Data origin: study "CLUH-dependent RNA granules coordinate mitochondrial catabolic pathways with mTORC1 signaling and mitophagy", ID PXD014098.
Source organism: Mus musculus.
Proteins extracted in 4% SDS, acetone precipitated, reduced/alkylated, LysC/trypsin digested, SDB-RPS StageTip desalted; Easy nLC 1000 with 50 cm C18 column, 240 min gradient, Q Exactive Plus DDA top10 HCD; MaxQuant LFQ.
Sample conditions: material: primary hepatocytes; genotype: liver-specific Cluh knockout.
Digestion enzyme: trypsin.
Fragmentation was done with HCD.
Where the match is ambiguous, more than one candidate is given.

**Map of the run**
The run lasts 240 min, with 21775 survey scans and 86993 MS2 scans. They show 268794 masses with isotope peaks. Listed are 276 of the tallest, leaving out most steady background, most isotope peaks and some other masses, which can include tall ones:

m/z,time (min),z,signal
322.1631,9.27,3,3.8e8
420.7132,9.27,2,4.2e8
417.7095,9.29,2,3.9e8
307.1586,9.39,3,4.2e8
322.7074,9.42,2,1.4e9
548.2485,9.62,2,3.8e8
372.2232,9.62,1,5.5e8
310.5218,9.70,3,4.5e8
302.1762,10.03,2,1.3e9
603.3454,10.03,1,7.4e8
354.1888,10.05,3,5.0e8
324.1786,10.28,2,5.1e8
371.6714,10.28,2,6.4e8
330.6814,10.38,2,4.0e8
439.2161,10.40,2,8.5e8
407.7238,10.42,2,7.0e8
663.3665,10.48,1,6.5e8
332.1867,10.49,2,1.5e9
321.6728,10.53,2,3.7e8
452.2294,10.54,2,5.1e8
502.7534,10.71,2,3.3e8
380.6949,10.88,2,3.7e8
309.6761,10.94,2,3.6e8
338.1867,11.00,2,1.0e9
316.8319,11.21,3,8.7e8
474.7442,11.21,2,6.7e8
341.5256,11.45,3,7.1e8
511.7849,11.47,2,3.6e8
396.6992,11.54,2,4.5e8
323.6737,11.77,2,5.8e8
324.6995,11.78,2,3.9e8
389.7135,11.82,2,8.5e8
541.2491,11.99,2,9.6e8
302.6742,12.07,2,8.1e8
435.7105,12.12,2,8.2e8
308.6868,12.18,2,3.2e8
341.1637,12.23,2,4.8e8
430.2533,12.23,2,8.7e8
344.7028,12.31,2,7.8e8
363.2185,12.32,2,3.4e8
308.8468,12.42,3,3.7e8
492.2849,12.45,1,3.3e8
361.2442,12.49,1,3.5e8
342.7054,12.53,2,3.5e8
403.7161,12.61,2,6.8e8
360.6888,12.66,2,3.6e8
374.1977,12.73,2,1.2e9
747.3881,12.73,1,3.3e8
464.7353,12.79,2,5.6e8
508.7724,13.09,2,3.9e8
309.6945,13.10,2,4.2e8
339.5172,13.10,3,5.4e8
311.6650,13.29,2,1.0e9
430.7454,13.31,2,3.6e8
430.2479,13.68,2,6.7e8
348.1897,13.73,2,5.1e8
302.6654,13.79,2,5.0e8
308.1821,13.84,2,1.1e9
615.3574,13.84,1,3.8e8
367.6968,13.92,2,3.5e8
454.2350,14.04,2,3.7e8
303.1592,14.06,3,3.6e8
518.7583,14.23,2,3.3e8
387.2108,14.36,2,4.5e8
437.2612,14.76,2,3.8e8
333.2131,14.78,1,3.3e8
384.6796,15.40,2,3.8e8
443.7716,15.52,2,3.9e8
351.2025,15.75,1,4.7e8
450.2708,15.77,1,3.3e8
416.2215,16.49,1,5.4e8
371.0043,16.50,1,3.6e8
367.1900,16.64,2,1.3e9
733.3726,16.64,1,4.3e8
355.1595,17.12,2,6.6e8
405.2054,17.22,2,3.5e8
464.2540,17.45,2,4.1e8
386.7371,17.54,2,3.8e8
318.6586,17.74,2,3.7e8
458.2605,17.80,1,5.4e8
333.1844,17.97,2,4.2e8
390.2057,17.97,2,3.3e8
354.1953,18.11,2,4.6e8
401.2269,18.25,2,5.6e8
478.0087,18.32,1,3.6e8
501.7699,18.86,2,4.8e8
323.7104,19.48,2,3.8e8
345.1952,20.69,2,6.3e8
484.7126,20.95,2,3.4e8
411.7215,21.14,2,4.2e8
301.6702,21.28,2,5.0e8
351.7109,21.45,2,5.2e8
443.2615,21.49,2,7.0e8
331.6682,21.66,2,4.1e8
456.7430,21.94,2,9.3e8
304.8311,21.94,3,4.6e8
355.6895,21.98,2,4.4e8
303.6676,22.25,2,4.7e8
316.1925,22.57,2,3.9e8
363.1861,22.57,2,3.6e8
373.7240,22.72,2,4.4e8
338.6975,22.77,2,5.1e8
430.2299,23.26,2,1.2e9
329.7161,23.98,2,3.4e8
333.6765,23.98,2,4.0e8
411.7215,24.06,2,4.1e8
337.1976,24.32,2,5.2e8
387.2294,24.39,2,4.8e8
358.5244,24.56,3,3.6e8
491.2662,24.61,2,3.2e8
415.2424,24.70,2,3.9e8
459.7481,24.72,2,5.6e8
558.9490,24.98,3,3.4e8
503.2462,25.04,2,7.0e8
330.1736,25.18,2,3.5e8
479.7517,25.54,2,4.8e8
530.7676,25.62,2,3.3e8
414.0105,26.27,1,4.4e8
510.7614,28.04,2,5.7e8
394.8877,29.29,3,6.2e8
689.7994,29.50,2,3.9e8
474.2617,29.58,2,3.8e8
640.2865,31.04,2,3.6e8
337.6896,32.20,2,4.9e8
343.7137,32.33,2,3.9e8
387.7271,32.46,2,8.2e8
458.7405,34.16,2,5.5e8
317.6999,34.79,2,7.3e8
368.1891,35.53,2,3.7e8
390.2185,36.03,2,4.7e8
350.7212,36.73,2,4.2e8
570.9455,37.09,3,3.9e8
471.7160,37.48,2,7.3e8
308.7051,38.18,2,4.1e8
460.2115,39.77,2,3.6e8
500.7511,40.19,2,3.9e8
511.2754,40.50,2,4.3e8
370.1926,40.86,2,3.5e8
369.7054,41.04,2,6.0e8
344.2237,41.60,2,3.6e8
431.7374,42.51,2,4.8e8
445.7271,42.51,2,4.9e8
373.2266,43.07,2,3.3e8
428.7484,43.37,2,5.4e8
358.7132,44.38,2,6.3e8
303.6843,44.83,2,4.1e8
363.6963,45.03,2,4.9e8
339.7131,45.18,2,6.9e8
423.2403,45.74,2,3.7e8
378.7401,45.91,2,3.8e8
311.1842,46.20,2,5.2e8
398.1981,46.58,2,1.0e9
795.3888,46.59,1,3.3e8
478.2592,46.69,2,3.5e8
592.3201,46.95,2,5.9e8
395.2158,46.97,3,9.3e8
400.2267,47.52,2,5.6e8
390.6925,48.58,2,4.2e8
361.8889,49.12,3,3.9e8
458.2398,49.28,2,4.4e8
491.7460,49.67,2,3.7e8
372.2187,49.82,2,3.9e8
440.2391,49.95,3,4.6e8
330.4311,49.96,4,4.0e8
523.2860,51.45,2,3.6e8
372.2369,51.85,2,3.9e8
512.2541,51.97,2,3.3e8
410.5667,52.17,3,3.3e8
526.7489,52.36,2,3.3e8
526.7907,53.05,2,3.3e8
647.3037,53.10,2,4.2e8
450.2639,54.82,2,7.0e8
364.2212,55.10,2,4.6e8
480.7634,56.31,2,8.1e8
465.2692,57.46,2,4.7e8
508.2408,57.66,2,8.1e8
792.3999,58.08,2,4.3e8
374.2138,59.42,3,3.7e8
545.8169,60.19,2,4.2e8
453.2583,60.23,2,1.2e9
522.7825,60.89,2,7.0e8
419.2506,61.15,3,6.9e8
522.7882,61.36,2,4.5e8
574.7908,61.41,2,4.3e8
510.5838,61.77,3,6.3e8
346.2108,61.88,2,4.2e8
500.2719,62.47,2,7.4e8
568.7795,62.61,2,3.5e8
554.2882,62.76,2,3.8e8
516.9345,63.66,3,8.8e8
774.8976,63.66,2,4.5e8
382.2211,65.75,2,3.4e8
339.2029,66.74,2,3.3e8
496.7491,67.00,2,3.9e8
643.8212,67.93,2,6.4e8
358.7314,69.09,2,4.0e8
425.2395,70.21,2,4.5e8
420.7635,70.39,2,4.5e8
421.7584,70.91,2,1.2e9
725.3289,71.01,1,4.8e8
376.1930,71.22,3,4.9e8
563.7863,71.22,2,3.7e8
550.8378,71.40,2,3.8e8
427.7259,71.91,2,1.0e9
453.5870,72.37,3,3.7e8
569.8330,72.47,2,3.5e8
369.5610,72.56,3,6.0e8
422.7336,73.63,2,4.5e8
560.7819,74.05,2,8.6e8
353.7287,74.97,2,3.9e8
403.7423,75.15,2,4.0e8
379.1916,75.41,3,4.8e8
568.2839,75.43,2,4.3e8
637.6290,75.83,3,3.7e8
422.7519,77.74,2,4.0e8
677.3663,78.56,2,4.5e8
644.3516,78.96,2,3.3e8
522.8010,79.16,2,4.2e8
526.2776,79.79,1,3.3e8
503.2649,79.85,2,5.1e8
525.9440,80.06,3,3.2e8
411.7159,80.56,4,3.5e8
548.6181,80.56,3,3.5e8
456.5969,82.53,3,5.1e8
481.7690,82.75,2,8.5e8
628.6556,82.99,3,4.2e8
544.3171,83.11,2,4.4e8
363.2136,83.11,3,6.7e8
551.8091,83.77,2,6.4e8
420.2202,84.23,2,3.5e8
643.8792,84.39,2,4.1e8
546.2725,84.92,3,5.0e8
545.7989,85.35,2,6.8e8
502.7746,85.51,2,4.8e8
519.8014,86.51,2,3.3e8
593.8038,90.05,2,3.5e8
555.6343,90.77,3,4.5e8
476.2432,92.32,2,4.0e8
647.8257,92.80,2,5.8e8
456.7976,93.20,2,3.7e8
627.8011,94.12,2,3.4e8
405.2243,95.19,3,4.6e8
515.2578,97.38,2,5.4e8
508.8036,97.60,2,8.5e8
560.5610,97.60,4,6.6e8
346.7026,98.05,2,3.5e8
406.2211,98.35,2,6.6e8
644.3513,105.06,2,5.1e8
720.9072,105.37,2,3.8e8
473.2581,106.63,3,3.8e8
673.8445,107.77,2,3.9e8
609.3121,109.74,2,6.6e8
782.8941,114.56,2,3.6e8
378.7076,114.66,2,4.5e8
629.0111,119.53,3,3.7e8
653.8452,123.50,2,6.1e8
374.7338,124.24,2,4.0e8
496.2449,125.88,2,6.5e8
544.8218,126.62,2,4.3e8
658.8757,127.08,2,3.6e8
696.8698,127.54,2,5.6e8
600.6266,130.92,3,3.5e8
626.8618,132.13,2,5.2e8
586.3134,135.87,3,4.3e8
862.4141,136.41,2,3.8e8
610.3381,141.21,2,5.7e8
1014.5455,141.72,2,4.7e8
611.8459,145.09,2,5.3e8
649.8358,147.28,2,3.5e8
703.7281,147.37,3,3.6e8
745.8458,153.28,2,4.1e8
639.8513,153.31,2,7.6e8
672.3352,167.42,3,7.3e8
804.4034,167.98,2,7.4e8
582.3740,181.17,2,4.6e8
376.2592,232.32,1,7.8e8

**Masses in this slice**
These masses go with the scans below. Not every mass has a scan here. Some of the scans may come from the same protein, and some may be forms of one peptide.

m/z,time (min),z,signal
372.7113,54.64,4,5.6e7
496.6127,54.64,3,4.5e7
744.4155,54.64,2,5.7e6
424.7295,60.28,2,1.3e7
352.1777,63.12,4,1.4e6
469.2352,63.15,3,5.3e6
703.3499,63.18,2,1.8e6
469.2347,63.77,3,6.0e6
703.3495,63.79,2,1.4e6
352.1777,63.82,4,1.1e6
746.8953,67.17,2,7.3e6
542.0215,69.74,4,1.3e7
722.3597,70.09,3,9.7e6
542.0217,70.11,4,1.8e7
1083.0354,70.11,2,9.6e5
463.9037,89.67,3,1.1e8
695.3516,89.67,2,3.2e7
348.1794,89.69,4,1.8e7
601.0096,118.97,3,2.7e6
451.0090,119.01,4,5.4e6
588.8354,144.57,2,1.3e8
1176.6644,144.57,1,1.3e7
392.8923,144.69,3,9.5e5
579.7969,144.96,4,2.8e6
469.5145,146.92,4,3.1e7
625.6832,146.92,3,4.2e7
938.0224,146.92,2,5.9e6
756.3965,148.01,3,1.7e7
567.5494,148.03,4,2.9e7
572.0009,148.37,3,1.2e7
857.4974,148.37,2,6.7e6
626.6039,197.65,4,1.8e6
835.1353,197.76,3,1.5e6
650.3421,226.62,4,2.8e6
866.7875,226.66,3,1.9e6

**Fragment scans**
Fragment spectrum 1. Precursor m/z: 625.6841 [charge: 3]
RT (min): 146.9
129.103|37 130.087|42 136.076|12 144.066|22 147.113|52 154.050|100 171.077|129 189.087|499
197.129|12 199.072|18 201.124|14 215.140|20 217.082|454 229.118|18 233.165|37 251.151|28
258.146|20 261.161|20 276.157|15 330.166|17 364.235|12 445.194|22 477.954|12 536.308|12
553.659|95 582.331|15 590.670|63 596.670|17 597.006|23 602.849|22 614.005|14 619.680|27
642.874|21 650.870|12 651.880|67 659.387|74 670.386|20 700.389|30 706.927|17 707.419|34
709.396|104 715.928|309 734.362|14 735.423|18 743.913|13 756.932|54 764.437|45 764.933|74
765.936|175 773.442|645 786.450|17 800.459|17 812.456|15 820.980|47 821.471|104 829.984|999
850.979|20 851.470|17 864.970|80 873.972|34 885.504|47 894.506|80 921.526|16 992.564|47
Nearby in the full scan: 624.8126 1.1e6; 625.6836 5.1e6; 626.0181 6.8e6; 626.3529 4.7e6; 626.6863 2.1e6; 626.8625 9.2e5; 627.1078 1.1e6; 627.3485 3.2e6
Ion assignments: {"y13++": 829.98, "y12++": 773.44, "a2": 189.09, "b2": 217.08, "y11++": 715.93, "y13-NH3++": 821.47, "y13+++": 553.66, "y14++": 894.51, "b14++": 864.97, "y10++": 659.39, "y12-NH3++": 764.93, "y1": 147.11, "y13-H2O++": 820.98, "y14-H2O++": 885.50, "y12-H2O++": 764.44, "y1-NH3": 130.09, "internal FI-CO": 233.17, "y1-H2O": 129.10, "y11-NH3++": 707.42, "precursor-H2O+++": 619.68, "y14+++ M+1": 597.01, "y9++": 602.85, "b4": 445.19, "internal FI": 261.16, "y2-H2O": 258.15, "b2-H2O": 199.07, "internal ID": 229.12, "b3": 330.17, "y11-H2O++": 706.93, "y14+++": 596.67, "y2": 276.16, "internal ID-CO": 201.12, "b12++": 743.91, "y10-NH3++": 650.87, "y4": 536.31}
Candidate peptides:
#1 SEIDLLNIRREFIEK 99%
Source protein: Annexin A6 (Anxa6, P14824)

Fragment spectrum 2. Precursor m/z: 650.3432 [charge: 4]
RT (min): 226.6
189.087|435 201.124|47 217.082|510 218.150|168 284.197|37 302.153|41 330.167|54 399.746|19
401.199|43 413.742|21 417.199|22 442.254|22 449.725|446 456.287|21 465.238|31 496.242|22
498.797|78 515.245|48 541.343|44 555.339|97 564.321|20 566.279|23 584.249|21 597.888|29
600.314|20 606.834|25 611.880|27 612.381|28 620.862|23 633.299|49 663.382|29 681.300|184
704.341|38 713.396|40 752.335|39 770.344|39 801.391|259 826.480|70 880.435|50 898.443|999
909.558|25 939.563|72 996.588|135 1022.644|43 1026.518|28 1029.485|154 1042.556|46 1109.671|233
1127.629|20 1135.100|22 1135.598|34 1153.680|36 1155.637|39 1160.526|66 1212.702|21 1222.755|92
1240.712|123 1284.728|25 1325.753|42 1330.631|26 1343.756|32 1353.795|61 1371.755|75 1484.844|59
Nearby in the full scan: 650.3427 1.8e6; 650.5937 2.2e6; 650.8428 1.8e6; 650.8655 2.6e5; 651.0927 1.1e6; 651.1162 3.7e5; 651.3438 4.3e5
Ion assignments: {"y8": 898.44, "b2": 217.08, "y8++": 449.73, "a2": 189.09, "y7": 801.39, "internal PPAHYD": 681.30, "y2": 218.15, "y9": 1029.49, "y10": 1160.53, "b3": 330.17, "y8-H2O": 880.44, "y5": 633.30, "y9++": 515.25, "y2-NH3": 201.12, "b10": 1042.56, "y7++": 401.20, "b13": 1325.75, "internal GLM": 302.15, "b11": 1155.64, "y6": 704.34, "internal ILG": 284.20, "y21++ M+1": 1135.60, "b9++": 465.24, "b13++": 663.38, "y12": 1330.63, "y4": 496.24, "b4": 417.20, "y21++": 1135.10, "internal PAHYD": 584.25}
Candidate peptides:
#1 SEISGDLARLILGLMMPPAHYDAK 99%
Source protein: Annexin A6 (Anxa6, P14824)

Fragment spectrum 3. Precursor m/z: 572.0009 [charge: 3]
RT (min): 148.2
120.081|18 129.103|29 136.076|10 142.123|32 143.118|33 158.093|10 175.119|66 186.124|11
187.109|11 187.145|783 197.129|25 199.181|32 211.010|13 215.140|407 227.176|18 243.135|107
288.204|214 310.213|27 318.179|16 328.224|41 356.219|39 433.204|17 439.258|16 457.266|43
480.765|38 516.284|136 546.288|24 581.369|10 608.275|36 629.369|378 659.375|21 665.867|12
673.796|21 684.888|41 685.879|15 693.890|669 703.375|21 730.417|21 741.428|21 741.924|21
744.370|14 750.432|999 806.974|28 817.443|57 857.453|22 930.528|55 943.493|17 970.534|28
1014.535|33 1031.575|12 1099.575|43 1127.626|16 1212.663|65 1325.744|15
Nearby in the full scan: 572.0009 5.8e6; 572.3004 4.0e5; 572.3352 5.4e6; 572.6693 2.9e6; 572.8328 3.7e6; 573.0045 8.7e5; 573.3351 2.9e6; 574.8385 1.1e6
Ion assignments: {"y13++": 750.43, "a2": 187.15, "y12++": 693.89, "b2": 215.14, "y11++": 629.37, "y2": 288.20, "y9++": 516.28, "internal IE": 243.14, "y1": 175.12, "b4": 457.27, "y12-H2O++": 684.89, "b3": 328.22, "internal LIE": 356.22, "y8++": 480.77, "y9-NH3": 1014.54, "internal LI-CO": 199.18, "y14++": 806.97, "b3-H2O": 310.21, "b2-H2O": 197.13, "y6": 703.38, "y13-NH3++": 741.92, "y13-H2O++": 741.43, "internal LI": 227.18, "y8-NH3": 943.49, "b4-H2O": 439.26, "y10-NH3": 1127.63, "y1-NH3": 158.09}
Candidate peptides:
#1 TLIEILATRTNAEIR 99%
Source protein: Annexin A6 (Anxa6, P14824)

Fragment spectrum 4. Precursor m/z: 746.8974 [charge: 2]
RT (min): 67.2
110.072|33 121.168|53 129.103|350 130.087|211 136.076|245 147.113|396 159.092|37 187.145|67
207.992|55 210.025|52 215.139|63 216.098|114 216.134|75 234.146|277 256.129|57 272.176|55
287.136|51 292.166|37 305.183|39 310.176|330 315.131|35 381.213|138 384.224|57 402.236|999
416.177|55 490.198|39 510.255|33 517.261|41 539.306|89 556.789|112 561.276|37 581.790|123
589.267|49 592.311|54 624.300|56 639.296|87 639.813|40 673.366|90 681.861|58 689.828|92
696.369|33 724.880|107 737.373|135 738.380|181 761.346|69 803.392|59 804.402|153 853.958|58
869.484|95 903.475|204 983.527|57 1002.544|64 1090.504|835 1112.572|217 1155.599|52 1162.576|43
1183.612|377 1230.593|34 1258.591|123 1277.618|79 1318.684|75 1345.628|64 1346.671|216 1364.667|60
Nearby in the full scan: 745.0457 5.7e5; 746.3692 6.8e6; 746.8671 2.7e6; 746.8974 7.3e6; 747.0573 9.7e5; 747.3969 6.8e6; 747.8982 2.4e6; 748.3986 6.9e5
Ion assignments: {"y1": 147.11, "b11": 1183.61, "y1-H2O": 129.10, "y2": 310.18, "Y immonium": 136.08, "b10": 1112.57, "b12": 1346.67, "y1-NH3": 130.09, "precursor-NH3++": 738.38, "y3": 381.21, "b2": 216.10, "b10++": 556.79, "b8": 869.48, "y9++": 539.31, "a12": 1318.68, "b9": 983.53, "y5": 624.30, "b4": 416.18, "b11++": 592.31, "b3": 287.14, "y2-H2O": 292.17, "internal NAE": 315.13, "y4": 510.26, "y12++": 696.37}
Candidate peptides:
#1 TNAEIRAINEAYK 90%
Source protein: Annexin A6 (Anxa6, P14824)
Probable second peptide in the scan: LTDC[+57.0215]VVMRDPASK (2+), giving b2 215.14, y2 234.15, y3 305.18, y4 402.24, b4 490.20, y5 517.26, b5 589.27, y6 673.37, y7 804.40, y8 903.48, y9 1002.54, b9 1090.50, y10 1162.58, b11 1258.59, b12 1345.63

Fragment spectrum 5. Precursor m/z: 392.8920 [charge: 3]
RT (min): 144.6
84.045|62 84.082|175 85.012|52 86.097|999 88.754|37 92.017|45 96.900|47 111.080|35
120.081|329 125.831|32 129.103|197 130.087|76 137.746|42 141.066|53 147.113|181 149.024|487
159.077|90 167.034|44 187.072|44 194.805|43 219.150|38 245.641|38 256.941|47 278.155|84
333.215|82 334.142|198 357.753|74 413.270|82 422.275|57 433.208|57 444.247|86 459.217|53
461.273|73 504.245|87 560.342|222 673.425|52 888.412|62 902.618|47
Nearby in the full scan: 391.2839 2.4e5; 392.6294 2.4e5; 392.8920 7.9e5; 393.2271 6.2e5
Ion assignments: {"L/I immonium": 86.10, "F immonium": 120.08, "y5": 560.34, "b3": 334.14, "y1-H2O": 129.10, "y1": 147.11, "K-NH3 immonium": 84.08, "a2": 159.08, "b5": 504.25, "y4-NH3": 444.25, "y8-H2O++": 413.27, "y3": 333.22, "y1-NH3": 130.09, "y4": 461.27, "Q-NH3 immonium": 84.05, "y8++": 422.28, "b4": 433.21, "y6": 673.43, "b2": 187.07}
Candidate peptides:
#1 DAFVAIVQSVK 99%
Source protein: Annexin A6 (Anxa6, P14824)

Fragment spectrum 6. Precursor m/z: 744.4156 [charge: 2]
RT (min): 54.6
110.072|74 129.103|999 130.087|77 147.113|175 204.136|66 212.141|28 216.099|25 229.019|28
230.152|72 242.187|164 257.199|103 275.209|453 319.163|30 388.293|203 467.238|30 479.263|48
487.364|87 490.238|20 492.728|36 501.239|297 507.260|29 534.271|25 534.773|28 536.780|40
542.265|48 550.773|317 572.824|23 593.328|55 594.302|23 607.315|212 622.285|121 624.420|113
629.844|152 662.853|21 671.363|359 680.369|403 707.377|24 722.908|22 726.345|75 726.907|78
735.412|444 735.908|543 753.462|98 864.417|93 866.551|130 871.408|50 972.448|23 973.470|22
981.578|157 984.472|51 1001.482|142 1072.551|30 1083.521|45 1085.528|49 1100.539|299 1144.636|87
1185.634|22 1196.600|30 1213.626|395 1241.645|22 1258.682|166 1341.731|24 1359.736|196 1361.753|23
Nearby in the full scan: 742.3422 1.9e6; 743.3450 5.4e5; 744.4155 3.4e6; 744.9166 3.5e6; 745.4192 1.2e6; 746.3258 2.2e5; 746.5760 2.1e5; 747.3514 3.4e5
Ion assignments: {"y1-H2O": 129.10, "precursor-NH3++": 735.91, "y2": 275.21, "precursor-H2O++": 735.41, "y11++": 680.37, "b10": 1213.63, "b11++": 671.36, "b9++": 550.77, "b9": 1100.54, "b8++": 501.24, "b10++": 607.32, "y3": 388.29, "y11": 1359.74, "y1": 147.11, "y10": 1258.68, "internal IK": 242.19, "y8": 981.58, "y10++": 629.84, "b8": 1001.48, "y7": 866.55, "b5": 622.29, "y5": 624.42, "y2-H2O": 257.20, "y6": 753.46, "b7": 864.42, "y4": 487.36, "y9": 1144.64, "y1-NH3": 130.09, "H immonium": 110.07, "b2": 230.15, "b9-NH3++": 542.27, "a4": 479.26, "b9-NH3": 1083.52, "b8-NH3++": 492.73, "a9": 1072.55, "b10-NH3": 1196.60, "b4": 507.26, "b2-H2O": 212.14, "internal TN": 216.10, "b11": 1341.73, "y9++": 572.82, "y10-NH3": 1241.65, "a10": 1185.63, "a8": 973.47, "b11-NH3++": 662.85, "b4-NH3": 490.24}
Candidate peptides:
#1 KTNYDIEHVIKK 99%
Source protein: Annexin A6 (Anxa6, P14824)

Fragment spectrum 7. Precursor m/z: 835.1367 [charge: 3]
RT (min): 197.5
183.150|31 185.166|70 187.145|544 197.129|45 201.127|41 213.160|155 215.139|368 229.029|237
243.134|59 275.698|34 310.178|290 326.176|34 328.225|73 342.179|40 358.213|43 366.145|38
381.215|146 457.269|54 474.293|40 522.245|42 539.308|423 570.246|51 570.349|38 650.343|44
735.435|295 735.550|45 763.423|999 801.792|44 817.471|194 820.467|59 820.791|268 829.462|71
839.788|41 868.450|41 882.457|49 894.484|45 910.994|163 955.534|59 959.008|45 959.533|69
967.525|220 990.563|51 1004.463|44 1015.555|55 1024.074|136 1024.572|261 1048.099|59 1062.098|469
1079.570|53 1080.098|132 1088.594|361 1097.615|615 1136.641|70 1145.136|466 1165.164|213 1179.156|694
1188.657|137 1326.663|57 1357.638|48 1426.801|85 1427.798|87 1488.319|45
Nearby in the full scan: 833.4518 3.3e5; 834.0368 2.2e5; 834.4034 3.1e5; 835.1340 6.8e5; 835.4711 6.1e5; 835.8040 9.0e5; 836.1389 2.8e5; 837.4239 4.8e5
Relative to scan 3, this peptide measures about 789.41 Da heavier. The peaks in common include that scan's b2, b3 and b4. Shifted by that mass, divided by the ion's charge: that scan's y9++ to 910.99 (y16++ here), y11++ to 1024.07 (y18++ here), y12++ to 1088.59 (y19++ here), y13++ to 1145.14 (y20++ here).
Ion assignments: {"b21++": 1179.16, "b20++": 1097.62, "a2": 187.15, "b19++": 1062.10, "y20++": 1145.14, "y9++": 539.31, "b2": 215.14, "y19++": 1088.59, "y2": 310.18, "y18++ M+1": 1024.57, "y17++": 967.53, "y16++": 910.99, "y3": 381.22, "y18++": 1024.07, "b13 M+1": 1427.80, "b13": 1426.80, "b3": 328.23, "precursor-NH3+++": 829.46, "internal IE": 243.13, "y18-NH3++": 1015.56, "b4": 457.27, "b2-H2O": 197.13, "y17-NH3++": 959.01, "b5": 570.35}
Candidate peptides:
#1 TLIEILATRTNAEIRAINEAYK 90%
Source protein: Annexin A6 (Anxa6, P14824)

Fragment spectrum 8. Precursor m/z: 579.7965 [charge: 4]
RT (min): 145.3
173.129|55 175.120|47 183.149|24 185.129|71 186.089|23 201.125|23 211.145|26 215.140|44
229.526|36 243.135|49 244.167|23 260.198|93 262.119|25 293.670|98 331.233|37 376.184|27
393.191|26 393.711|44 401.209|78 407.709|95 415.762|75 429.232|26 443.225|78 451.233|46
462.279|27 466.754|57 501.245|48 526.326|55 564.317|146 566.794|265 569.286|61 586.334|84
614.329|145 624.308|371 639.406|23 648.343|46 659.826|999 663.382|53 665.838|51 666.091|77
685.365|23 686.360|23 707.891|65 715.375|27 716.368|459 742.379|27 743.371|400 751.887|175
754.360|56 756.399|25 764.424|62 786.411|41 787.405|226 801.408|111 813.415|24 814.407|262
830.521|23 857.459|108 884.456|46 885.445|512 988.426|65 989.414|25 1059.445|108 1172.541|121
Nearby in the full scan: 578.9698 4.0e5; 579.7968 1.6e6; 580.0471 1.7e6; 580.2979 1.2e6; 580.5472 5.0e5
Ion assignments: -
Candidate peptides: unidentified

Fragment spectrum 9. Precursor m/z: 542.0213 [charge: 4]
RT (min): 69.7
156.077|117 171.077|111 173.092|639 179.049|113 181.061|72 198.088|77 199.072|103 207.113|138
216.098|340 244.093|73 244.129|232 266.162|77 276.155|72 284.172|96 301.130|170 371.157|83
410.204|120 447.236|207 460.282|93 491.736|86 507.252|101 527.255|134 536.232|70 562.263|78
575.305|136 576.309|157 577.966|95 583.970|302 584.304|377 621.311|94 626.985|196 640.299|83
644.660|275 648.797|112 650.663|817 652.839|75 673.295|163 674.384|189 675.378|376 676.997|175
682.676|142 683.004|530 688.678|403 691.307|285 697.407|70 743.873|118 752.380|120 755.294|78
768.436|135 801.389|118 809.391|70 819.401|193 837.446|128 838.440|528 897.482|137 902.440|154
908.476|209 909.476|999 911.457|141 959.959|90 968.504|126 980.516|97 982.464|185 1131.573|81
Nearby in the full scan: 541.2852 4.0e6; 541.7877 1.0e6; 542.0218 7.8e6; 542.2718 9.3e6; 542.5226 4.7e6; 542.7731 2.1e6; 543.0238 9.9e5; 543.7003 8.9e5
Relative to scan 4, this peptide measures about 672.28 Da heavier. Shared peaks include that scan's b2. Moved by the same mass: that scan's y1 to 819.40 (y6 here), y2 to 982.46 (y7 here).
Ion assignments: {"y16+++": 650.66, "y17+++": 688.68, "y14+++ M+1": 584.30, "b2": 216.10, "y14+++": 583.97, "y5": 691.31, "y3": 447.24, "y15+++": 626.99, "y6": 819.40, "y7": 982.46, "y5-H2O": 673.30, "y8++": 527.26, "y6++": 410.20, "y6-H2O": 801.39, "y10++": 648.80, "b2-NH3": 199.07, "y2": 284.17, "y7++": 491.74, "y4": 562.26, "b2-H2O": 198.09, "y2-H2O": 266.16, "internal YKED": 536.23}
Candidate peptides:
#1 TNAEIRAINEAYKEDYHK 99%
Source protein: Annexin A6 (Anxa6, P14824)

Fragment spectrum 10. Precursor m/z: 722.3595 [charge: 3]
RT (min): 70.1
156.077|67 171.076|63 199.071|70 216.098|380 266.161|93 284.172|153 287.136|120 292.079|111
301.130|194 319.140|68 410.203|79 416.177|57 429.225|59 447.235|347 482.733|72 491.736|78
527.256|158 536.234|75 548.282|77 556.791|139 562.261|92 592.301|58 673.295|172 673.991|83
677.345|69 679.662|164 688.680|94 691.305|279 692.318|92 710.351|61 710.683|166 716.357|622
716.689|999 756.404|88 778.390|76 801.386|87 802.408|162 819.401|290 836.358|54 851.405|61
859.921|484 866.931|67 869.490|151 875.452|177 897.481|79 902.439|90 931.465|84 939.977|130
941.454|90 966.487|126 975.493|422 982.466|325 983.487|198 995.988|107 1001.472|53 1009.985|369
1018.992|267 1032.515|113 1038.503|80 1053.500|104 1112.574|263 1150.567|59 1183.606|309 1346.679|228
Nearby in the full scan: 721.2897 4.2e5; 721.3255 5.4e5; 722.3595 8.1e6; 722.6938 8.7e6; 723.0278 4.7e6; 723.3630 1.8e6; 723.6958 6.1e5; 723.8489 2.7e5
The same neutral mass as scan 9, in a different charge state and at about the same time. The peaks in common include scan 9's y4, y5, y6, y6++, y7, y7++, y8++ and y17+++.
Ion assignments: {"precursor-NH3+++": 716.69, "precursor-H2O+++": 716.36, "b15++": 859.92, "y16++": 975.49, "b2": 216.10, "b17++": 1009.99, "y3": 447.24, "y7": 982.47, "b11": 1183.61, "y6": 819.40, "y5": 691.31, "b10": 1112.57, "b12": 1346.68, "internal YH": 301.13, "y14++": 875.45, "y5-H2O": 673.30, "b14++": 802.41, "y8++": 527.26, "y2": 284.17, "b8": 869.49, "b10++": 556.79, "y15++": 939.98, "b3": 287.14, "y17++": 1032.52, "y8": 1053.50, "y17+++": 688.68, "y2-H2O": 266.16, "y4": 562.26, "b16++": 941.45, "b7": 756.40, "y6-H2O": 801.39, "y15-NH3++": 931.47, "y6++": 410.20, "y7++": 491.74, "b10-NH3++": 548.28, "internal YKED": 536.23, "y7-H2O++": 482.73, "b2-NH3": 199.07, "y14-NH3++": 866.93, "b15-NH3++": 851.41, "y3-H2O": 429.23, "b11++": 592.30, "b4": 416.18, "b17-NH3++": 1001.47}
Candidate peptides:
#1 TNAEIRAINEAYKEDYHK 99%
Source protein: Annexin A6 (Anxa6, P14824)

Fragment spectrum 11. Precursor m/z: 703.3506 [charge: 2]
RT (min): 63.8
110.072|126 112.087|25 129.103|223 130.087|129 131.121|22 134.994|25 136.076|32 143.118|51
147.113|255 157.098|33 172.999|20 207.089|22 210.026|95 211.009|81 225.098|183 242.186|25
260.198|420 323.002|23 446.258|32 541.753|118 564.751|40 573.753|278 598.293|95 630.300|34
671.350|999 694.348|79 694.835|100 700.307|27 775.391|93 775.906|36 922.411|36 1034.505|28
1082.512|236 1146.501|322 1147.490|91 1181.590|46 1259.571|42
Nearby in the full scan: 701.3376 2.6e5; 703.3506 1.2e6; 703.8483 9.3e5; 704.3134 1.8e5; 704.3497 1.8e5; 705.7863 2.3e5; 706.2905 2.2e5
Ion assignments: {"precursor-CH4SO++": 671.35, "y2": 260.20, "b10": 1146.50, "b10++": 573.75, "y1": 147.11, "y1-H2O": 129.10, "b2": 225.10, "y1-NH3": 130.09, "H immonium": 110.07, "precursor-NH3++": 694.84, "precursor-H2O++": 694.35, "y10": 1181.59, "b11": 1259.57, "b10-H2O++": 564.75, "b11++": 630.30, "y4": 446.26, "b6": 700.31, "R-NH3 immonium": 112.09, "y2-H2O": 242.19, "b2-H2O": 207.09}
Candidate peptides:
#1 SHFGRDLM[+15.9949]ADLK 90%
Source protein: Annexin A6 (Anxa6, P14824)

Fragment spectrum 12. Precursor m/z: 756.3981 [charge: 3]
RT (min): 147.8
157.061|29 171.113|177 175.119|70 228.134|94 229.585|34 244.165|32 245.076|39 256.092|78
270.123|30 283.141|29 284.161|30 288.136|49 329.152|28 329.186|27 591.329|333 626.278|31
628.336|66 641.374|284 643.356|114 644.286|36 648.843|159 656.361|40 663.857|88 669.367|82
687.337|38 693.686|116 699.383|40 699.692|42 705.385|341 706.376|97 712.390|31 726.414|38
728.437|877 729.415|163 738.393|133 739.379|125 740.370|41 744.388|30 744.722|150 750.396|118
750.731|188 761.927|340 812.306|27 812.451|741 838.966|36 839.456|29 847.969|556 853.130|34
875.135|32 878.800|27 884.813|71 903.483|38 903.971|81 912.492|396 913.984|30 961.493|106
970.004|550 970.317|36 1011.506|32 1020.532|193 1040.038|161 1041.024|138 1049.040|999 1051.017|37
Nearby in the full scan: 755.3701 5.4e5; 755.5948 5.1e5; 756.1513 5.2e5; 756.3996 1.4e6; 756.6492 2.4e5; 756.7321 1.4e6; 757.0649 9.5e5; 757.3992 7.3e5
Ion assignments: {"y19++": 1049.04, "y14++": 812.45, "y15++": 847.97, "y17++": 970.00, "y16++": 912.49, "y12++": 705.39, "y13++": 761.93, "y10++": 591.33, "y18++": 1020.53, "precursor-H2O+++ M+1": 750.73, "b2": 171.11, "y19-H2O++": 1040.04, "y11++": 648.84, "precursor-H2O+++": 750.40, "y17-NH3++": 961.49, "b3": 228.13, "y16-NH3++": 903.97, "y1": 175.12, "y19+++": 699.69, "internal DE": 245.08, "y16-H2O++": 903.48, "b7": 644.29, "y15-H2O++": 838.97, "b7-H2O": 626.28, "y15-NH3++": 839.46, "b4": 329.19}
Candidate peptides:
#1 GIGTDEATIIDIVTHRSNAQR 99%
Source protein: Annexin A6 (Anxa6, P14824)

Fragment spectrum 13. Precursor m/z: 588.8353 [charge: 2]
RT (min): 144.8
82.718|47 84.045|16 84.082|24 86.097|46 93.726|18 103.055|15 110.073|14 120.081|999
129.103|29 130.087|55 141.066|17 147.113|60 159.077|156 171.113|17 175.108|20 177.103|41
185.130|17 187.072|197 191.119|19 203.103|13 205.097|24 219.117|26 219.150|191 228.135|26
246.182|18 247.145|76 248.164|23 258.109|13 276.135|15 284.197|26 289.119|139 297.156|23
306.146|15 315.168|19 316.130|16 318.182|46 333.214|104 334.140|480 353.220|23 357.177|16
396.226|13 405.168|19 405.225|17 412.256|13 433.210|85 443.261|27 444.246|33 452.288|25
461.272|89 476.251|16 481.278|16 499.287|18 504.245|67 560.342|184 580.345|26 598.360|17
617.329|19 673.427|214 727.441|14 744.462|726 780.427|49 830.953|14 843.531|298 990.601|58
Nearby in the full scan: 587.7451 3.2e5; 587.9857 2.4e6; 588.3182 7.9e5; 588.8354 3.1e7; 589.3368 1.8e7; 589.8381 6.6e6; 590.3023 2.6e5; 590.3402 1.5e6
The same neutral mass as scan 5, at another charge and at about the same time. Recurring here: scan 5's b3, b4, b5, y1, y3, y4, y5 and y6.
Ion assignments: {"F immonium": 120.08, "y7": 744.46, "b3": 334.14, "y8": 843.53, "y6": 673.43, "b2": 187.07, "internal FV-CO": 219.15, "y5": 560.34, "a2": 159.08, "y3": 333.21, "y4": 461.27, "b4": 433.21, "internal FV": 247.15, "b5": 504.25, "y1": 147.11, "y9": 990.60, "y1-NH3": 130.09, "L/I immonium": 86.10, "internal AFV": 318.18, "y4-NH3": 444.25, "y1-H2O": 129.10, "y4-H2O": 443.26, "internal VQ": 228.14, "internal VAI": 284.20, "K-NH3 immonium": 84.08, "internal VQS-H2O": 297.16, "internal VQS": 315.17, "b6": 617.33, "y2": 246.18, "internal VA": 171.11, "internal AI": 185.13, "b3-H2O": 316.13, "a5": 476.25, "Q-NH3 immonium": 84.05, "a3": 306.15, "y7-NH3": 727.44, "internal AIVQ": 412.26}
Candidate peptides:
#1 DAFVAIVQSVK 99%
Source protein: Annexin A6 (Anxa6, P14824)

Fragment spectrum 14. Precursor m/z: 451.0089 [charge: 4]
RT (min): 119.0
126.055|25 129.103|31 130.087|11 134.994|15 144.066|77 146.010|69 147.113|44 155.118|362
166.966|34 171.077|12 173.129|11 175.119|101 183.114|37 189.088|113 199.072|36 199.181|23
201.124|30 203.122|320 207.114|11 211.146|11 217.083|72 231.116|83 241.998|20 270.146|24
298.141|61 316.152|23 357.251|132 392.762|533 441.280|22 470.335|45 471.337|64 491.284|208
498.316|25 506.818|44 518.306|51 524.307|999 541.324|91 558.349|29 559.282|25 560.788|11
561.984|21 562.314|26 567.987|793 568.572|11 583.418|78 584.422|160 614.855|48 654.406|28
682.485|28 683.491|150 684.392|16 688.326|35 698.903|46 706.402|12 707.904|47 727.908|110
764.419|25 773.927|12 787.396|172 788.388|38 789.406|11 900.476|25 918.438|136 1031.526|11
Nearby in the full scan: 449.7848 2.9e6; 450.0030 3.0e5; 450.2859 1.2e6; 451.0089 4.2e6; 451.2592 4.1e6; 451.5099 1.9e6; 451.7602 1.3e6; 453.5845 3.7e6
Ion assignments: {"y13+++": 524.31, "y14+++": 567.99, "y6++": 392.76, "a2": 203.12, "y12+++": 491.28, "y12-NH3++": 727.91, "y1": 175.12, "y4-NH3": 541.32, "b2": 231.12, "y10++": 614.86, "y8++": 506.82, "y4": 558.35, "y5-NH3": 654.41, "y11-NH3++": 684.39}
Candidate peptides:
#1 VMVSRSEIDLLNIRR 99%
Source protein: Annexin A6 (Anxa6, P14824)
Probable second peptide in the scan: DTVILPIK (2+), giving y1 147.11, b2 217.08, b3 316.15, y3 357.25, y4 470.34, y5 583.42, y6 682.49

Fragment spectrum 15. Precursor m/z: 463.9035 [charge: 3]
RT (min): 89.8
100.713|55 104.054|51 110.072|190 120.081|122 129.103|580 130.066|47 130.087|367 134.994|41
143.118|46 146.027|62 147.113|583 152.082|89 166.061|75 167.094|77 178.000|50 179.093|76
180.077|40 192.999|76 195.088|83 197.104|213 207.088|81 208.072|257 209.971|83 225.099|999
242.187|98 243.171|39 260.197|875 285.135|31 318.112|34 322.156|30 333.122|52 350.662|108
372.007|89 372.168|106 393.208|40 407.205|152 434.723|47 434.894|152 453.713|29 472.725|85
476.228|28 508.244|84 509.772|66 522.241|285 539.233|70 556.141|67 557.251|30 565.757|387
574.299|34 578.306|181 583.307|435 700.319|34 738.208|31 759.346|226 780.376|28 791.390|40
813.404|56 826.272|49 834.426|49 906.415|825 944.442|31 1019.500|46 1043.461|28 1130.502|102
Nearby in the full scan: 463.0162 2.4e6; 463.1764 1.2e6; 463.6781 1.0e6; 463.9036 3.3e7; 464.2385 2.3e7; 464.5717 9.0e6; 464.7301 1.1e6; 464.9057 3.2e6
Compared with scan 11, this peptide measures about 16.00 Da lighter. Shared peaks include that scan's b2, b6, y1 and y2. Moved by the same mass, divided by the ion's charge: scan 11's b10 to 1130.50, b10++ to 565.76.
Ion assignments: {"b2": 225.10, "y2": 260.20, "y1": 147.11, "y1-H2O": 129.10, "y10++": 583.31, "b10++": 565.76, "y1-NH3": 130.09, "a2": 197.10, "H immonium": 110.07, "b7++": 407.21, "y11+++": 434.89, "F immonium": 120.08, "b6++": 350.66, "b3": 372.17, "b10": 1130.50, "y2-H2O": 242.19, "b8++": 472.73, "b9++": 508.24, "b2-H2O": 207.09, "y9++": 509.77, "b7": 813.40, "M immonium": 104.05, "y2-NH3": 243.17, "b6": 700.32, "internal MAD": 318.11, "y10-H2O++": 574.30, "b8": 944.44, "internal HF": 285.14, "internal FGRD": 476.23}
Candidate peptides:
#1 SHFGRDLMADLK 99%
Source protein: Annexin A6 (Anxa6, P14824)

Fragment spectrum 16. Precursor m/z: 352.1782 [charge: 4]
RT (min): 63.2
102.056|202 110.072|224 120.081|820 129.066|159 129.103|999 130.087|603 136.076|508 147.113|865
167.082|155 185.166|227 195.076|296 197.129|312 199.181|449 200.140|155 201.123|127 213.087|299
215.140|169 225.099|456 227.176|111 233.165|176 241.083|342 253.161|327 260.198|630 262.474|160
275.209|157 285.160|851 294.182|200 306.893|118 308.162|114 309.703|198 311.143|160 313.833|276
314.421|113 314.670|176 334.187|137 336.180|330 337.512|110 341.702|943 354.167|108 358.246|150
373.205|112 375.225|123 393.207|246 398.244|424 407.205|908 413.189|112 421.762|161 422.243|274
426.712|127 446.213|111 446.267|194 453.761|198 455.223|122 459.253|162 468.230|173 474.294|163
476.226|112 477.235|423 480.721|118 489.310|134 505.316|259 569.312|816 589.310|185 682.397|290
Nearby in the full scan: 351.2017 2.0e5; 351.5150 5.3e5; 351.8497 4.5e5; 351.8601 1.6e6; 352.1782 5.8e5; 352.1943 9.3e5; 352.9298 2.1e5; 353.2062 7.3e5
Same neutral mass as scan 11, at another charge. The peaks in common include that scan's b2, y1, y2 and y4.
Ion assignments: {"y1-H2O": 129.10, "b7++": 407.21, "y1": 147.11, "F immonium": 120.08, "y2": 260.20, "y1-NH3": 130.09, "b2": 225.10, "precursor-CH4SO++++": 336.18, "H immonium": 110.07, "y4": 446.27, "y3": 375.23, "b8++": 480.72, "internal FGRD": 476.23}
Candidate peptides:
#1 SHFGRDLM[+15.9949]ADLK 99%
Source protein: Annexin A6 (Anxa6, P14824)

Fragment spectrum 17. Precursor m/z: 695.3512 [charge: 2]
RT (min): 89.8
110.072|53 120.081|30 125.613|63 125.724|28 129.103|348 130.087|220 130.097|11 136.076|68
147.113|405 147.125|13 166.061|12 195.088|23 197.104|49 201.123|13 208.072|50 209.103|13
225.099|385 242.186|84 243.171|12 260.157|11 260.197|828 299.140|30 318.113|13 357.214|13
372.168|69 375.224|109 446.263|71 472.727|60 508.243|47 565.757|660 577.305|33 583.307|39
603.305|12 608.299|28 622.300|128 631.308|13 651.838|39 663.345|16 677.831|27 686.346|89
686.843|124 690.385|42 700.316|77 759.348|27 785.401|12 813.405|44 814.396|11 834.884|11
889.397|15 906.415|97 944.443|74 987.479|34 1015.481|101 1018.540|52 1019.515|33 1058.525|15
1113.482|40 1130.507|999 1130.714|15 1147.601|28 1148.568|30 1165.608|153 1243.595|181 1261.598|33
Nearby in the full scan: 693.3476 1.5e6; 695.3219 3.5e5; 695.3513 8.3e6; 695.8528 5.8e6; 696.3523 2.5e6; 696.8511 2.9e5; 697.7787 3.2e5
The same neutral mass as scan 15, in a different charge state and at about the same time. Shared peaks include scan 15's b8, b8++, b9++, b10, b10++, y1, y2 and y10++.
Ion assignments: {"b10": 1130.51, "y2": 260.20, "b10++": 565.76, "y1": 147.11, "b2": 225.10, "y1-H2O": 129.10, "y1-NH3": 130.09, "b11": 1243.60, "y10": 1165.61, "b11++": 622.30, "precursor-NH3++": 686.84, "y3": 375.22, "b9": 1015.48, "precursor-H2O++": 686.35, "y2-H2O": 242.19, "b6": 700.32, "b8": 944.44, "y4": 446.26, "b3": 372.17, "b8++": 472.73, "H immonium": 110.07, "y9": 1018.54, "a2": 197.10, "b9++": 508.24, "b7": 813.41, "y6": 690.39, "b10-NH3": 1113.48, "y10++": 583.31, "y11++": 651.84, "y5": 577.31, "F immonium": 120.08, "y10-H2O": 1147.60, "y3-H2O": 357.21, "internal MAD": 318.11, "y2-NH3": 243.17}
Candidate peptides:
#1 SHFGRDLMADLK 99%
Source protein: Annexin A6 (Anxa6, P14824)

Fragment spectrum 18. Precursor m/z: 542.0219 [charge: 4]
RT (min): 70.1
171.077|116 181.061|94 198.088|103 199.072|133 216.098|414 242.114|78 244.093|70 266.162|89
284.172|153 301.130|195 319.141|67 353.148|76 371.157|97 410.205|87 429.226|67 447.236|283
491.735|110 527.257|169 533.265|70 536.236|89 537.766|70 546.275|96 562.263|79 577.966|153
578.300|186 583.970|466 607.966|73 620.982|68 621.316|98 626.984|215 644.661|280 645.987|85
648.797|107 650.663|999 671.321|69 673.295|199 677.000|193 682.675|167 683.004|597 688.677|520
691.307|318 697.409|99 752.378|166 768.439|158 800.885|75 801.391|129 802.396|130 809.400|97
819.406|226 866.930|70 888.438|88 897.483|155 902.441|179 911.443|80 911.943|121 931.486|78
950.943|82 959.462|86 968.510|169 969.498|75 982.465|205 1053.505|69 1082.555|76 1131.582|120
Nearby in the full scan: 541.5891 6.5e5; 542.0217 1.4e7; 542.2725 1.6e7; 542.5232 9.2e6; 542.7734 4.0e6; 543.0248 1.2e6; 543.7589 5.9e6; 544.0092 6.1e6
The same neutral mass as scan 10, in a different charge state and at about the same time. Shared peaks include that scan's y5, y6, y6++, y7, y7++, y8, y8++ and y17+++.
Ion assignments: {"y16+++": 650.66, "y17+++": 688.68, "y14+++": 583.97, "b2": 216.10, "y5": 691.31, "y3": 447.24, "y6": 819.41, "y15+++": 626.98, "y7": 982.47, "y5-H2O": 673.30, "internal YH": 301.13, "y8++": 527.26, "y2": 284.17, "b2-NH3": 199.07, "y6-H2O M+1": 802.40, "y6-H2O": 801.39, "y7++": 491.74, "y10++": 648.80, "b2-H2O": 198.09, "y13+++": 546.28, "y2-H2O": 266.16, "internal YKED": 536.24, "y6++": 410.21, "y4": 562.26, "y14-NH3++": 866.93, "internal NE": 244.09, "precursor-NH3++++": 537.77, "y8": 1053.51, "y3-H2O": 429.23}
Candidate peptides:
#1 TNAEIRAINEAYKEDYHK 99%
Source protein: Annexin A6 (Anxa6, P14824)

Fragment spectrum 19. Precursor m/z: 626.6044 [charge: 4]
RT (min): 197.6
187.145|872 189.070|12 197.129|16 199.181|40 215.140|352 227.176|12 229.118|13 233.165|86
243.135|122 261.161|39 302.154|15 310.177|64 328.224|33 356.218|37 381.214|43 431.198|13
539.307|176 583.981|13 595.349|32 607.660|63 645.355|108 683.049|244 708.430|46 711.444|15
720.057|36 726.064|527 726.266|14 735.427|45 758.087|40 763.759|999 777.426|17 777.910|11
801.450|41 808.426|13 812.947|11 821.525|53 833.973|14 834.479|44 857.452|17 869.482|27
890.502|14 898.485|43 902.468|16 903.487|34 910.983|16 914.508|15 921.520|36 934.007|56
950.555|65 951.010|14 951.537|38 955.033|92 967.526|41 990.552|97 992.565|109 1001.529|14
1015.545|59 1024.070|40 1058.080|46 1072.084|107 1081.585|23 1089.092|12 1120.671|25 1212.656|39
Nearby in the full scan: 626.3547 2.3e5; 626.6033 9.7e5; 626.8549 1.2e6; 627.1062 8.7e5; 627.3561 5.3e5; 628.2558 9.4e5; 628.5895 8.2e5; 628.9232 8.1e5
The same neutral mass as scan 7, at another charge and at about the same time. The peaks in common include scan 7's b2, b3, y2, y3, y9++, y16++, y17++ and y18++.
Ion assignments: {"y20+++": 763.76, "a2": 187.15, "y19+++": 726.06, "b2": 215.14, "y18+++": 683.05, "y9++": 539.31, "internal IE": 243.14, "y17+++": 645.36, "y2": 310.18, "y16+++": 607.66, "y3": 381.21, "y17++": 967.53, "y21+++": 801.45, "y18++": 1024.07, "internal LI-CO": 199.18, "internal LIE": 356.22, "b3": 328.22, "y16++": 910.98, "y16-NH3++": 902.47, "b2-H2O": 197.13, "y7": 808.43, "y15+++": 583.98, "internal LI": 227.18}
Candidate peptides:
#1 TLIEILATRTNAEIRAINEAYK 99%
Source protein: Annexin A6 (Anxa6, P14824)

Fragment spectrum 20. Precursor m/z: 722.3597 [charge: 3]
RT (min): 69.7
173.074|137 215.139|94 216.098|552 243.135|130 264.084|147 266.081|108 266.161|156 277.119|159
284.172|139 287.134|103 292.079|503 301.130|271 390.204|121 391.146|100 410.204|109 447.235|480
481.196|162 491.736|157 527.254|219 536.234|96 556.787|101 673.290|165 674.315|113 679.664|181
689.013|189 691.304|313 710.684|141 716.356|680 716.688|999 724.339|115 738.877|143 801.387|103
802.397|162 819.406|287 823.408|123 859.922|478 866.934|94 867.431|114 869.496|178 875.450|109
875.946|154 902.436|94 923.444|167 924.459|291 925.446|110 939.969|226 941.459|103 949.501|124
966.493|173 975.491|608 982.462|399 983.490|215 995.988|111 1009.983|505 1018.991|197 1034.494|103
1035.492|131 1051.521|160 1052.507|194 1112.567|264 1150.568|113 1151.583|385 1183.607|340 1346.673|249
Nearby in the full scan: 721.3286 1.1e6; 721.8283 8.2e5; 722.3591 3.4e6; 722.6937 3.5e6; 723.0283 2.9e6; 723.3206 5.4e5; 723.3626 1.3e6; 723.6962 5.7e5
The same precursor as scan 10 and at about the same time. Recurring here: that scan's y6, y6++, y7, y7++, y8++, y14++, y15++ and y16++.
Ion assignments: {"precursor-NH3+++": 716.69, "precursor-H2O+++": 716.36, "y16++": 975.49, "b2": 216.10, "b17++": 1009.98, "y3": 447.24, "b15++": 859.92, "y7": 982.46, "b11": 1183.61, "y5": 691.30, "y6": 819.41, "internal YH": 301.13, "b10": 1112.57, "b12": 1346.67, "y15++": 939.97, "y8++": 527.25, "b9-NH3": 966.49, "y5-H2O": 673.29, "y7++": 491.74, "y2-H2O": 266.16, "y14++ M+1": 875.95, "y2": 284.17, "y8-H2O": 1035.49, "internal EI": 243.14, "y14-NH3++ M+1": 867.43, "y6++": 410.20, "y14++": 875.45, "b3": 287.13, "b16++": 941.46, "y6-H2O": 801.39, "b10++": 556.79, "internal YKED": 536.23, "y14-NH3++": 866.93, "internal EI-CO": 215.14}
Candidate peptides:
#1 TNAEIRAINEAYKEDYHK 99%
Source protein: Annexin A6 (Anxa6, P14824)

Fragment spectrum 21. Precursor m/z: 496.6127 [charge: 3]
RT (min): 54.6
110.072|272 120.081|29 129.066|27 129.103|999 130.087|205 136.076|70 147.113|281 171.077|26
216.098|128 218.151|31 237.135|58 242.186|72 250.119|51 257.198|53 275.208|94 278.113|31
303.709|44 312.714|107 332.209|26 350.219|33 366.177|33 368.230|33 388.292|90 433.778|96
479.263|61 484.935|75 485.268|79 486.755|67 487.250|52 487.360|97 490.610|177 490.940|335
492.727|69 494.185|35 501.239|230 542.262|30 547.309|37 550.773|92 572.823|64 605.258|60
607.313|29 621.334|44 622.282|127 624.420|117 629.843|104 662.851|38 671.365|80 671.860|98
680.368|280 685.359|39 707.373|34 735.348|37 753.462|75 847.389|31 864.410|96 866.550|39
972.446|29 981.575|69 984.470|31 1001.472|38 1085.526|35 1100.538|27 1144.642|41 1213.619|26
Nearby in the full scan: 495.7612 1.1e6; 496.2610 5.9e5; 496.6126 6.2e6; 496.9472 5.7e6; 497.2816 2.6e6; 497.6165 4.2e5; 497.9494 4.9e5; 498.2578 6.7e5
The same neutral mass as scan 6, at another charge and at about the same time. Recurring here: that scan's y5, y6, y7, y8, y9, y9++, y10++ and y11++.
Ion assignments: {"y1-H2O": 129.10, "precursor-NH3+++": 490.94, "y1": 147.11, "y11++": 680.37, "H immonium": 110.07, "b8++": 501.24, "y1-NH3": 130.09, "precursor-H2O+++": 490.61, "internal TN": 216.10, "b5": 622.28, "y5": 624.42, "y5++": 312.71, "y10++": 629.84, "y11-NH3++": 671.86, "y4": 487.36, "y7++": 433.78, "b7": 864.41, "y2": 275.21, "b9++": 550.77, "y3": 388.29, "b11++": 671.37, "y6": 753.46, "internal IK": 242.19, "Y immonium": 136.08, "y8": 981.58, "b8-NH3++": 492.73, "y9++": 572.82, "internal IEHV": 479.26, "b5-NH3": 605.26, "internal HV": 237.14, "y2-H2O": 257.20, "internal NY-CO": 250.12, "y10-NH3++": 621.33, "y9": 1144.64, "y7": 866.55, "b11-NH3++": 662.85, "b8": 1001.47, "internal TNYD": 494.19, "internal HVI": 350.22, "y6-H2O++": 368.23, "internal EHV": 366.18, "b7-NH3": 847.39, "internal NY": 278.11, "b9-NH3++": 542.26, "b10++": 607.31, "b9": 1100.54, "b10": 1213.62}
Candidate peptides:
#1 KTNYDIEHVIKK 99%
Source protein: Annexin A6 (Anxa6, P14824)

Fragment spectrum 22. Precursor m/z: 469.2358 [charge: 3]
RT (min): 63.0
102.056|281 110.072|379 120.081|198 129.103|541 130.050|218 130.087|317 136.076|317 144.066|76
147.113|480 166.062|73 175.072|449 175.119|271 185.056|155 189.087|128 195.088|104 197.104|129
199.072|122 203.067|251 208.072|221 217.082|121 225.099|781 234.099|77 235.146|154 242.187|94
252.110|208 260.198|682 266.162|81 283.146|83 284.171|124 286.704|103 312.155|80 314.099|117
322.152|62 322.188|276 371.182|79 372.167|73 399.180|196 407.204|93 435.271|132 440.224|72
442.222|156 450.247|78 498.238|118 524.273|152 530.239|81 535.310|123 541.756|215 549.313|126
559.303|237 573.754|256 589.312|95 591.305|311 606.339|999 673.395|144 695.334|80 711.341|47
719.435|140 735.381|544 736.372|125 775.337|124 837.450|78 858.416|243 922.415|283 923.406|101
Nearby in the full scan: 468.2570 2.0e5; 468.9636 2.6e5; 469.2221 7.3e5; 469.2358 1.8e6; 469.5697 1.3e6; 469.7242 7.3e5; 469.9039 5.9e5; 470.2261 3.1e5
Same neutral mass as scan 11, at another charge. The peaks in common include scan 11's b2, b10++, y1 and y2.
Ion assignments: {"b2": 225.10, "y2": 260.20, "y1-H2O": 129.10, "y1": 147.11, "H immonium": 110.07, "y1-NH3": 130.09, "y10++": 591.31, "b10++": 573.75, "y10-CH4SO++": 559.30, "F immonium": 120.08, "a2": 197.10, "y2-H2O": 242.19, "b7++": 407.20, "b3": 372.17, "y11+++": 440.22}
Candidate peptides:
#1 SHFGRDLM[+15.9949]ADLK 90%
Source protein: Annexin A6 (Anxa6, P14824)

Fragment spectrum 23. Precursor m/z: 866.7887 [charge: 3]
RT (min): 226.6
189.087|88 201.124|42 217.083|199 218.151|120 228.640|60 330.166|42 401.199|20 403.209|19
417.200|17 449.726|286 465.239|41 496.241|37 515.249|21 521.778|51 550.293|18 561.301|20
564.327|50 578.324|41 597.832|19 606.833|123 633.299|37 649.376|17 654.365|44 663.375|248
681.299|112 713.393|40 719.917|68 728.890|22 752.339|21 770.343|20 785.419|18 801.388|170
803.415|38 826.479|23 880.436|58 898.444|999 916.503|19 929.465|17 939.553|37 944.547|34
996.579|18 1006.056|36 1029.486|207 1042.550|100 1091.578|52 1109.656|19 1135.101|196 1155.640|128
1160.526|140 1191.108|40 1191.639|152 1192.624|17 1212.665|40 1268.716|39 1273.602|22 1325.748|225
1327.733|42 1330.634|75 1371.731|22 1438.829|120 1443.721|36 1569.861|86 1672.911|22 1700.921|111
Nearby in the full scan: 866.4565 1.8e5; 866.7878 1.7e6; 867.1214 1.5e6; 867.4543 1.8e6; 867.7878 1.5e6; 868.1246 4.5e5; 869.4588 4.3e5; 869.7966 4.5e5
The same neutral mass as scan 2, at another charge and at about the same time. Recurring here: scan 2's y7++, y8, y8++, y9, y9++, y10, y12 and y21++.
Ion assignments: {"y8": 898.44, "y8++": 449.73, "b13++": 663.38, "b13": 1325.75, "y9": 1029.49, "b2": 217.08, "y21++": 1135.10, "y7": 801.39, "y22++": 1191.64, "y10": 1160.53, "b11": 1155.64, "b14": 1438.83, "y2": 218.15, "internal PPAHYD": 681.30, "b16": 1700.92, "b10": 1042.55, "a2": 189.09, "b15": 1569.86, "y12": 1330.63, "b14++": 719.92, "y8-H2O": 880.44, "y20++": 1091.58, "b10++": 521.78, "b13-H2O++": 654.37, "y2-NH3": 201.12, "b3": 330.17, "b9++": 465.24, "b11++": 578.32, "b22++": 1191.11, "b12": 1268.72, "y5": 633.30, "y4": 496.24, "y13": 1443.72, "a16": 1672.91, "y11": 1273.60, "y9++": 515.25, "y7++": 401.20, "internal PPAH": 403.21, "b4": 417.20, "b9": 929.47}
Candidate peptides:
#1 SEISGDLARLILGLMMPPAHYDAK 99%
Source protein: Annexin A6 (Anxa6, P14824)

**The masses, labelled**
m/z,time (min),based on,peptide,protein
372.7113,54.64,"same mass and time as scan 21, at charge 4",KTNYDIEHVIKK,Anxa6
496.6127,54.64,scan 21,KTNYDIEHVIKK,Anxa6
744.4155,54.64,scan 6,KTNYDIEHVIKK,Anxa6
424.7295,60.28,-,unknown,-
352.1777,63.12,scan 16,SHFGRDLM[+15.9949]ADLK,Anxa6
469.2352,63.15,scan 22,SHFGRDLM[+15.9949]ADLK,Anxa6
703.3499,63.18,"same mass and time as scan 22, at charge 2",SHFGRDLM[+15.9949]ADLK,Anxa6
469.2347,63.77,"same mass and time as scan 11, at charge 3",SHFGRDLM[+15.9949]ADLK,Anxa6
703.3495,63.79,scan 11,SHFGRDLM[+15.9949]ADLK,Anxa6
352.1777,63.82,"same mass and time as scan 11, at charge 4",SHFGRDLM[+15.9949]ADLK,Anxa6
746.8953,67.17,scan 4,TNAEIRAINEAYK,Anxa6
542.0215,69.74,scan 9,TNAEIRAINEAYKEDYHK,Anxa6
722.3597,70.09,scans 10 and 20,TNAEIRAINEAYKEDYHK,Anxa6
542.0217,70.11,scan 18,TNAEIRAINEAYKEDYHK,Anxa6
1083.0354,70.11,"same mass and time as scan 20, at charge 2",TNAEIRAINEAYKEDYHK,Anxa6
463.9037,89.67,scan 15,SHFGRDLMADLK,Anxa6
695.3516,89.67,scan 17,SHFGRDLMADLK,Anxa6
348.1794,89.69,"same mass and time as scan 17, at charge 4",SHFGRDLMADLK,Anxa6
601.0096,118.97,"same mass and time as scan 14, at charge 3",VMVSRSEIDLLNIRR,Anxa6
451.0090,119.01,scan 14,VMVSRSEIDLLNIRR,Anxa6
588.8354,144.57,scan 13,DAFVAIVQSVK,Anxa6
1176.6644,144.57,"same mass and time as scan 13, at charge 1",DAFVAIVQSVK,Anxa6
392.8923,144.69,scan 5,DAFVAIVQSVK,Anxa6
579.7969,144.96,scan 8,unknown,-
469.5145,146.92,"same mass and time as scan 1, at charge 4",SEIDLLNIRREFIEK,Anxa6
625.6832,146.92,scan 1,SEIDLLNIRREFIEK,Anxa6
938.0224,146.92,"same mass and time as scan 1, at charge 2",SEIDLLNIRREFIEK,Anxa6
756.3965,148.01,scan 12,GIGTDEATIIDIVTHRSNAQR,Anxa6
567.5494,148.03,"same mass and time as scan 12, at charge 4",GIGTDEATIIDIVTHRSNAQR,Anxa6
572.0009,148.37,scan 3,TLIEILATRTNAEIR,Anxa6
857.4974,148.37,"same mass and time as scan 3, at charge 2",TLIEILATRTNAEIR,Anxa6
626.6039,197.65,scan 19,TLIEILATRTNAEIRAINEAYK,Anxa6
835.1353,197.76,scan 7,TLIEILATRTNAEIRAINEAYK,Anxa6
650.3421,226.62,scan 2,SEISGDLARLILGLMMPPAHYDAK,Anxa6
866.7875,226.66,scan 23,SEISGDLARLILGLMMPPAHYDAK,Anxa6

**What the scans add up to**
- Scans 1, 2, 3, 4, 5, 6, 7, 9, 10, 11, 12, 13, 14, 15, 16, 17, 18, 19, 20, 21, 22 and 23: 11 peptides of Annexin A6 (Anxa6, P14824). These scans cover residues 378-398, 407-442, 457-483, 569-580, 588-598 and 625-644 of its 673 residues.